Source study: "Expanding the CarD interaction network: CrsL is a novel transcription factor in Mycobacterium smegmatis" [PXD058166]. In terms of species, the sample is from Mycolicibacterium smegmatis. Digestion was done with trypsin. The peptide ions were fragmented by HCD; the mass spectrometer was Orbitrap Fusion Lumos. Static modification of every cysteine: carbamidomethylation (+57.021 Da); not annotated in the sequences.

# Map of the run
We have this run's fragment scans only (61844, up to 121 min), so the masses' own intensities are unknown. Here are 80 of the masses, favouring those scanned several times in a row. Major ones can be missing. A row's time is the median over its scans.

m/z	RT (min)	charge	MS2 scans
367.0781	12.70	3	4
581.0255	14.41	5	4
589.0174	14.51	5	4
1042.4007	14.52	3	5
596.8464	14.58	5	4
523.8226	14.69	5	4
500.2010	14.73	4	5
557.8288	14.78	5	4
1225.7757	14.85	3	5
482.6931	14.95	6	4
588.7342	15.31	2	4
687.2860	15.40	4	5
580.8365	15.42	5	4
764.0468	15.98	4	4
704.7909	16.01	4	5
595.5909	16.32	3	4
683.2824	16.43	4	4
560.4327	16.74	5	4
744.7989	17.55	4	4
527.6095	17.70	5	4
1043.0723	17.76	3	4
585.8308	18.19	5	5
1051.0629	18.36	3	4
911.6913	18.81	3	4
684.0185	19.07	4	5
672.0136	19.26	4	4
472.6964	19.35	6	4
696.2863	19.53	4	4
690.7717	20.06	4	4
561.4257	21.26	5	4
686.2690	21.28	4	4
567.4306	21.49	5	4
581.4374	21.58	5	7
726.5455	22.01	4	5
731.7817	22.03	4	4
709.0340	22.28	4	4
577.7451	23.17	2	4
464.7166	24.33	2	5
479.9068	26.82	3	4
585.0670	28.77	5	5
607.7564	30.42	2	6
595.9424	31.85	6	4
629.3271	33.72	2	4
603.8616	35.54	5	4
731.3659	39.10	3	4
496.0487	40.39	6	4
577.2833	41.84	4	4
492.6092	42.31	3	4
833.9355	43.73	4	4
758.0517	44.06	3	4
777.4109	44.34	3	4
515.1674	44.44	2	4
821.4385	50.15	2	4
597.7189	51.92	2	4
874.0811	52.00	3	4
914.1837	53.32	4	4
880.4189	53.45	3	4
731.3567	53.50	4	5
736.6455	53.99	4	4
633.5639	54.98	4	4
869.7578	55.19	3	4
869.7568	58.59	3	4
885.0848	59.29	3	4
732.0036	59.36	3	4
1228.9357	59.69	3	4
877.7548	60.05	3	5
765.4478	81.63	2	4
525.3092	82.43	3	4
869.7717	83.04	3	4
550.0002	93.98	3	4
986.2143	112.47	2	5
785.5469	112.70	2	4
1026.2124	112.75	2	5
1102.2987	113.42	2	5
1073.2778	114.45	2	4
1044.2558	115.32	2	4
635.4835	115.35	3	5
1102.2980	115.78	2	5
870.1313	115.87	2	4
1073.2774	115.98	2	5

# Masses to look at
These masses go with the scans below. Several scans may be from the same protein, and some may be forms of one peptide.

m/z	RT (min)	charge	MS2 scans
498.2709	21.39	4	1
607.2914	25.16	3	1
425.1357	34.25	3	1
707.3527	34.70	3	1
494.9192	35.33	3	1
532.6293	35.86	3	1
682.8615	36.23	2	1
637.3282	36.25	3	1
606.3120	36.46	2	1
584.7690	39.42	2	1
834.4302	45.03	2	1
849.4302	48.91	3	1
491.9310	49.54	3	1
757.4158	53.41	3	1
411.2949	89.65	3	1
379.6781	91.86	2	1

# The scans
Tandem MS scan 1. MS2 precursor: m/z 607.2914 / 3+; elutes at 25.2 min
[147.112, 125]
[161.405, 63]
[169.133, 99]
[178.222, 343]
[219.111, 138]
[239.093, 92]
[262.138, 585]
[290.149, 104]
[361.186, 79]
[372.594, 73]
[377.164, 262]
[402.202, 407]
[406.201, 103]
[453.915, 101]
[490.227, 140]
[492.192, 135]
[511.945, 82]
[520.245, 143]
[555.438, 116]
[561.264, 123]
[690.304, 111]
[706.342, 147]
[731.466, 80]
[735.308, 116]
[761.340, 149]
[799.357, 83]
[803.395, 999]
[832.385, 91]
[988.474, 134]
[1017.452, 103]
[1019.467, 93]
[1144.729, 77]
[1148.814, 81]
Peak assignments: 406.201 -> y4 | 520.245 -> y5 +N | 706.342 -> y7 +VS | 803.395 -> y8 +P | 402.202 -> y8++ | 988.474 -> y10 +NA | 219.111 -> b2 +FA | 290.149 -> b3 +A | 361.186 -> b4 +A | 490.227 -> b5 +E | 561.264 -> b6 +A | 690.304 -> b7 +E | 761.340 -> b8 +A | 832.385 -> b9 +A | 1017.452 -> b11 +NA
ID: FAAAEAEAANAPVSNGSSR [99%]
Source protein: Small ribosomal subunit protein bS1 (rpsA, A0QYY6)

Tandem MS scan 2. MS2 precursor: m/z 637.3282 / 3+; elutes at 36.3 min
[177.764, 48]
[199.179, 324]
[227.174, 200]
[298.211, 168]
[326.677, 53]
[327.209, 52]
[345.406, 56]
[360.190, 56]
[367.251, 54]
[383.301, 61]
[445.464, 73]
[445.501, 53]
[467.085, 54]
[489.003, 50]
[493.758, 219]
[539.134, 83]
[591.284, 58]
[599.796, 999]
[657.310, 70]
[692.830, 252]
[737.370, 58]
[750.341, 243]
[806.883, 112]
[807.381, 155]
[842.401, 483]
Peak assignments: 493.758 -> y10++ | 599.796 -> y12++ +PD | 657.310 -> y13++ +D | 692.830 -> y14++ +A | 750.341 -> y15++ +D | 806.883 -> y16++ +I | 842.401 -> y17++ +A | 227.174 -> b2 +IL | 298.211 -> b3 +A | 591.284 -> y12-NH3++ | 199.179 -> a2 | 807.381 -> y16++ M+1
ID: ILAIDADPDGGNLADRAGR [90%]
Source protein: CobQ/CobB/MinD/ParA nucleotide binding domain-containing protein (MSMEG_0067, A0QNJ7)

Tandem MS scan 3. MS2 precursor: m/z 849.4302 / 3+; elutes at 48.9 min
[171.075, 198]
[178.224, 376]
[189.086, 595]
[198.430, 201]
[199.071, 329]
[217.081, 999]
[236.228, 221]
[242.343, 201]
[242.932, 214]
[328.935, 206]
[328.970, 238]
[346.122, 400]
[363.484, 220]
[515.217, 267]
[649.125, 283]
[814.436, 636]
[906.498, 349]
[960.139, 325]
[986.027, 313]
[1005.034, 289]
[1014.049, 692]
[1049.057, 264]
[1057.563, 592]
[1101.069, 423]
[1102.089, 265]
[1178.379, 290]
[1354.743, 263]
Peak assignments: 814.436 -> y16++ | 906.498 -> y18++ +LA | 1014.049 -> y21++ +GGT | 1057.563 -> y22++ +S | 1101.069 -> y23++ +S | 217.081 -> b2 +SE | 346.122 -> b3 +E | 1005.034 -> y21-H2O++ | 199.071 -> b2-H2O | 189.086 -> a2
ID: SEESSGGTLASDAQLAALREKLAGNA [60%]
Source protein: Small ribosomal subunit protein bS1 (rpsA, A0QYY6), if the peptide is right

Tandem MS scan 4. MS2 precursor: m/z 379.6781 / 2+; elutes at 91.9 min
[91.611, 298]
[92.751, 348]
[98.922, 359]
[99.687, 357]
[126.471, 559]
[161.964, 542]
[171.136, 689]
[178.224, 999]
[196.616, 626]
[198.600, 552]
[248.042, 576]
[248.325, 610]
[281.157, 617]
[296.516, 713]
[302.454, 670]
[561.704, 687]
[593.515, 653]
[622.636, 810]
Peak assignments: -
ID: unknown

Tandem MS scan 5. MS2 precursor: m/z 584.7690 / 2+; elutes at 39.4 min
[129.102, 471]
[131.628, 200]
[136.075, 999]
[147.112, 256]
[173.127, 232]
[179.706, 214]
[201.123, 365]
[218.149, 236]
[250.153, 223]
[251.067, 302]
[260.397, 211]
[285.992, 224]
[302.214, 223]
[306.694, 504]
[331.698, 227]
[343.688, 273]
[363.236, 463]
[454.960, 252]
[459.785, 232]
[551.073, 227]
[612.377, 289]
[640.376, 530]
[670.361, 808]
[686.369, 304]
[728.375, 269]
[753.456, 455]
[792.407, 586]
Peak assignments: -
ID: no confident match

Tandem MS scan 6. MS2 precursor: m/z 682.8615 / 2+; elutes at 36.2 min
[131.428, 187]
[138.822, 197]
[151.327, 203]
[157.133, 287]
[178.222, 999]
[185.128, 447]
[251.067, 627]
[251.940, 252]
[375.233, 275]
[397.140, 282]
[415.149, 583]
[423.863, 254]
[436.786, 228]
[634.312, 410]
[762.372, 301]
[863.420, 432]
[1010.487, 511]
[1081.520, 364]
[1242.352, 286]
Peak assignments: 375.233 -> y3 +TVR | 634.312 -> y6 +SGD | 762.372 -> y7 +Q | 863.420 -> y8 +T | 1010.487 -> y9 +F | 1081.520 -> y10 +A | 185.128 -> b2 +AL | 157.133 -> a2
ID: ALVAFTQSGDTVR [99%]
Source protein: Pyruvate kinase (pyk, I7GAS3)

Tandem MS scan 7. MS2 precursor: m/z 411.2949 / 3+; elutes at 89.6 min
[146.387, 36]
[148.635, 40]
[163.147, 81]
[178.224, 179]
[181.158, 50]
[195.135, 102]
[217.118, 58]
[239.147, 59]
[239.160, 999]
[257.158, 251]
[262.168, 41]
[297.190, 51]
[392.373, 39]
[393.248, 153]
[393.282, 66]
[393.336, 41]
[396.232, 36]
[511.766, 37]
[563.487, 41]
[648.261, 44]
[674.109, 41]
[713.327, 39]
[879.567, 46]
Peak assignments: -
ID: unidentified

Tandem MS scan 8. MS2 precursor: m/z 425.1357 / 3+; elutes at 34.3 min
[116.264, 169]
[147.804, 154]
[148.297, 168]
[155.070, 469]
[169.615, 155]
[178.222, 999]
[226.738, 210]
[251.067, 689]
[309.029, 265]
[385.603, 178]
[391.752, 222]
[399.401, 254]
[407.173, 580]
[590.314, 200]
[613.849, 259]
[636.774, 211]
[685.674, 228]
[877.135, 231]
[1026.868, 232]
Peak assignments: -
ID: no confident match

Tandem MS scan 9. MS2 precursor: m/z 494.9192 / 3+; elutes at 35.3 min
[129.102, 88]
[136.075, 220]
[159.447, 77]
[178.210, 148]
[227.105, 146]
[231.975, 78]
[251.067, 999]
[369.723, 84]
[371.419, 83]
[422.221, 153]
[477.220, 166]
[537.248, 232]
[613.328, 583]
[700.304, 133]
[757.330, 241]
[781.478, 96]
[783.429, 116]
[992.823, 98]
Peak assignments: 422.221 -> y4 | 537.248 -> y5 +D | 700.304 -> y6 +Y | 757.330 -> y7 +G | 613.328 -> b5 | 783.429 -> b7 +IG | 129.102 -> y1-H2O | 136.075 -> immonium Y
ID: DRILDIGYDSSTK [90%]
Source protein: S-adenosylmethionine synthase (metK, A0QWT3)

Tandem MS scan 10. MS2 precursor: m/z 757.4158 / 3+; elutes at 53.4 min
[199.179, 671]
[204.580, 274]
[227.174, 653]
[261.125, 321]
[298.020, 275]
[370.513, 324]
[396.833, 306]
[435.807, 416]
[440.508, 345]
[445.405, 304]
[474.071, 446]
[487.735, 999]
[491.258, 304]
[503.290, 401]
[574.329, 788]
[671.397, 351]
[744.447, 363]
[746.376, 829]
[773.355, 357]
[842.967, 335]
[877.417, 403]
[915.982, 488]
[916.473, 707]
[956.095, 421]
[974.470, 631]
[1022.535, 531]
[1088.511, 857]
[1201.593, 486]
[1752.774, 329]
Peak assignments: 503.290 -> y5 | 574.329 -> y6 +A | 746.376 -> y8 +GD | 877.417 -> y9 +M | 974.470 -> y10 +P | 487.735 -> y10++ | 1088.511 -> y12 +GG | 1201.593 -> y13 +L | 915.982 -> y19++ | 1022.535 -> y21++ +VN | 227.174 -> b2 +LL | 199.179 -> a2
ID: LLVNPTGKFVLGGPMGDAGLTGR [90%]
Source protein: S-adenosylmethionine synthase (metK, A0QWT3)

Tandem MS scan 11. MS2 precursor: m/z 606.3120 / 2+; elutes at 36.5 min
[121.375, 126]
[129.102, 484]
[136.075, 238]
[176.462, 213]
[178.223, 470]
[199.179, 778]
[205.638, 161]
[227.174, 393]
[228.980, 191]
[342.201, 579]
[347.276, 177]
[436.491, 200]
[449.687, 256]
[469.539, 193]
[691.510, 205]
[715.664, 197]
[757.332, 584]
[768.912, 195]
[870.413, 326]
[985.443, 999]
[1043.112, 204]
Peak assignments: 757.332 -> y7 | 870.413 -> y8 +I | 985.443 -> y9 +D | 227.174 -> b2 +IL | 342.201 -> b3 +D | 129.102 -> y1-H2O | 199.179 -> a2 | 136.075 -> immonium Y
ID: ILDIGYDSSTK [90%]
Source protein: S-adenosylmethionine synthase (metK, A0QWT3)

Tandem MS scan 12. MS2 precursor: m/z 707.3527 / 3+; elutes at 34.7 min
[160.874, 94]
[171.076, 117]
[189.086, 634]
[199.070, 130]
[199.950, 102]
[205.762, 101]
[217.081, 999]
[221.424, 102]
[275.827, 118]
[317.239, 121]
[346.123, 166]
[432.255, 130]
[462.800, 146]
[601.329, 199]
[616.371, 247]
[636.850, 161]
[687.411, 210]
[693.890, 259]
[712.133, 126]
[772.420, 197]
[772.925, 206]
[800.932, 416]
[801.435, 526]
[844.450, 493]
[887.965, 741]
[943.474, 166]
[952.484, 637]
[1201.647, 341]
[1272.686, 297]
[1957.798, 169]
Peak assignments: 432.255 -> y3 +REK | 616.371 -> y5 +AL | 687.411 -> y6 +A | 1201.647 -> y11 | 601.329 -> y11++ | 1272.686 -> y12 +A | 636.850 -> y12++ | 772.420 -> y15++ +GTL | 800.932 -> y16++ +G | 844.450 -> y17++ +S | 887.965 -> y18++ +S | 952.484 -> y19++ +E | 217.081 -> b2 +SE | 346.123 -> b3 +E | 943.474 -> y19-H2O++ | 199.070 -> b2-H2O | 189.086 -> a2 | 772.925 -> y15++ M+1 | 801.435 -> y16++ M+1
ID: SEESSGGTLASDAQLAALREK [99%]
Source protein: Small ribosomal subunit protein bS1 (rpsA, A0QYY6)

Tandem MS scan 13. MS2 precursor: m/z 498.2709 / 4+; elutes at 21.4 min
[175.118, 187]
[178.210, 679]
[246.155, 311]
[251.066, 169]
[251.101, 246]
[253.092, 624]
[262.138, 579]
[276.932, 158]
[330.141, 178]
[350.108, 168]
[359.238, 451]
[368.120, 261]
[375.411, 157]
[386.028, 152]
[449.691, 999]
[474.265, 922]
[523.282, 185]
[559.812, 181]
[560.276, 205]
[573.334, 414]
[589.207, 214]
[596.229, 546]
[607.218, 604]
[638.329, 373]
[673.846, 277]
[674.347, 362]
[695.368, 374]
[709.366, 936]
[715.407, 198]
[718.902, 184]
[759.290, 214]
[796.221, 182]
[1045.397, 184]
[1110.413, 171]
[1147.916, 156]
Peak assignments: 175.118 -> y1 +R | 246.155 -> y2 +A | 359.238 -> y3 +L | 474.265 -> y4 +D | 573.334 -> y5 +V | 715.407 -> y7 +AA | 523.282 -> b10++ | 638.329 -> b12++ +TE | 673.846 -> b13++ +A | 709.366 -> b14++ +A | 674.347 -> b13++ M+1
ID: DGGVLRRPGHTEAAVDLAR [90%]
Source protein: Riboflavin biosynthesis protein RibBA (ribAB, I7GAE8)

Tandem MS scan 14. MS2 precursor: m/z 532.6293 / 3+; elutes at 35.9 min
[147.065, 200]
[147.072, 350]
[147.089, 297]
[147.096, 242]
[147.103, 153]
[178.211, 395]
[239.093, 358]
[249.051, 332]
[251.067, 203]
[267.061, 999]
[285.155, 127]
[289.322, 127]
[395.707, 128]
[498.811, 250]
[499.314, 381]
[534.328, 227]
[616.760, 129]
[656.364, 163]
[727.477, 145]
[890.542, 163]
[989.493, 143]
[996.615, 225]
Peak assignments: 727.477 -> y6 | 996.615 -> y9 +PAT | 498.811 -> y9++ | 534.328 -> y10++ +A | 656.364 -> y12++ +DE | 285.155 -> b3 +NGL
ID: NGLDEAPATTLKLPR [90%]
Source protein: Glycosyltransferase (MSMEI_0304, I7F585)

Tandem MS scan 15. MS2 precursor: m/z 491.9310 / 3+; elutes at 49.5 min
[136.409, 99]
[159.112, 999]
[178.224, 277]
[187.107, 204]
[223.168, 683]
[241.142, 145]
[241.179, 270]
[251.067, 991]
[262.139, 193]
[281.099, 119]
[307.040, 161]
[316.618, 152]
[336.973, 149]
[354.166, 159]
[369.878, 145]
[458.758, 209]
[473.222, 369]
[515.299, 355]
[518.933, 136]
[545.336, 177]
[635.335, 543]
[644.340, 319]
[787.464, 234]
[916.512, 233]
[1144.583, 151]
Peak assignments: 545.336 -> y4 | 787.464 -> y6 +EL | 916.512 -> y7 +E | 458.758 -> y7++ | 515.299 -> y8++ +L | 644.340 -> y10++ +EE | 187.107 -> b2 +SV | 635.335 -> y10-H2O++ | 159.112 -> a2
ID: SVEELEELLKER [90%]
Source protein: RNA polymerase-binding protein RbpA (rbpA, A0QZ11)

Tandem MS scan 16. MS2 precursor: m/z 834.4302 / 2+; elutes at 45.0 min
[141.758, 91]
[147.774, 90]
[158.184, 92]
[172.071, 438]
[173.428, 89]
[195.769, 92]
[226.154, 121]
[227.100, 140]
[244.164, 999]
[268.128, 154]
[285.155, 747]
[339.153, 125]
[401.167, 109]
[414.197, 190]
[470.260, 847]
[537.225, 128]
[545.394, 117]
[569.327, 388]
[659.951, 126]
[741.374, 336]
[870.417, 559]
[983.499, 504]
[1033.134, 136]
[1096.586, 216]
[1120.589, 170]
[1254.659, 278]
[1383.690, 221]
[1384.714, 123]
Peak assignments: 244.164 -> y2 +PK | 470.260 -> y4 +PE | 569.327 -> y5 +V | 741.374 -> y7 +GD | 870.417 -> y8 +E | 983.499 -> y9 +I | 1096.586 -> y10 +L | 1254.659 -> y12 +GT | 1383.690 -> y13 +E | 172.071 -> b2 +NG | 285.155 -> b3 +L | 414.197 -> b4 +E | 226.154 -> y2-H2O | 268.128 -> b3-NH3 | 227.100 -> internal-PE | 401.167 -> internal-EGDV
ID: NGLEGTLIEGDVPEPK [99%]
Source protein: RNA polymerase-binding protein RbpA (rbpA, A0QZ11)

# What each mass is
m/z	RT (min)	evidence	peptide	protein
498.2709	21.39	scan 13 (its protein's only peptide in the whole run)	DGGVLRRPGHTEAAVDLAR	ribAB (rests on one peptide)
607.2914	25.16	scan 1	FAAAEAEAANAPVSNGSSR	rpsA
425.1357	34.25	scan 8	unlabelled	-
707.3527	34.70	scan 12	SEESSGGTLASDAQLAALREK	rpsA
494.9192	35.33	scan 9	DRILDIGYDSSTK	metK
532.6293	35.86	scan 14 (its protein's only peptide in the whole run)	NGLDEAPATTLKLPR	Glycosyltransferase (I7F585) (rests on one peptide)
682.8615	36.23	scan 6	ALVAFTQSGDTVR	pyk
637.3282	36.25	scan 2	ILAIDADPDGGNLADRAGR	CobQ/CobB/MinD/ParA nucleotide binding domain-containing protein (A0QNJ7)
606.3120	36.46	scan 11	ILDIGYDSSTK	metK
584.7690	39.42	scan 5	unlabelled	-
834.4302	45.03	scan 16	NGLEGTLIEGDVPEPK	rbpA
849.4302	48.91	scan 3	SEESSGGTLASDAQLAALREKLAGNA (uncertain)	rpsA, if the peptide is right
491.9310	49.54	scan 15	SVEELEELLKER	rbpA
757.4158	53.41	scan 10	LLVNPTGKFVLGGPMGDAGLTGR	metK
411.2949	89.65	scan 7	unlabelled	-
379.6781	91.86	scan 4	unlabelled	-

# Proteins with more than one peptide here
- Scans 1 and 12: 2 peptides of Small ribosomal subunit protein bS1 (rpsA, A0QYY6). These scans cover residues 435-474 of its 479 residues. Scan 3 may belong here too.
- Scans 9, 10 and 11: 3 peptides of S-adenosylmethionine synthase (metK, A0QWT3). These scans cover residues 72-84 and 239-261 of its 399 residues.
- Scans 15 and 16: 2 peptides of RNA polymerase-binding protein RbpA (rbpA, A0QZ11). These scans cover residues 58-73 and 90-101 of its 114 residues.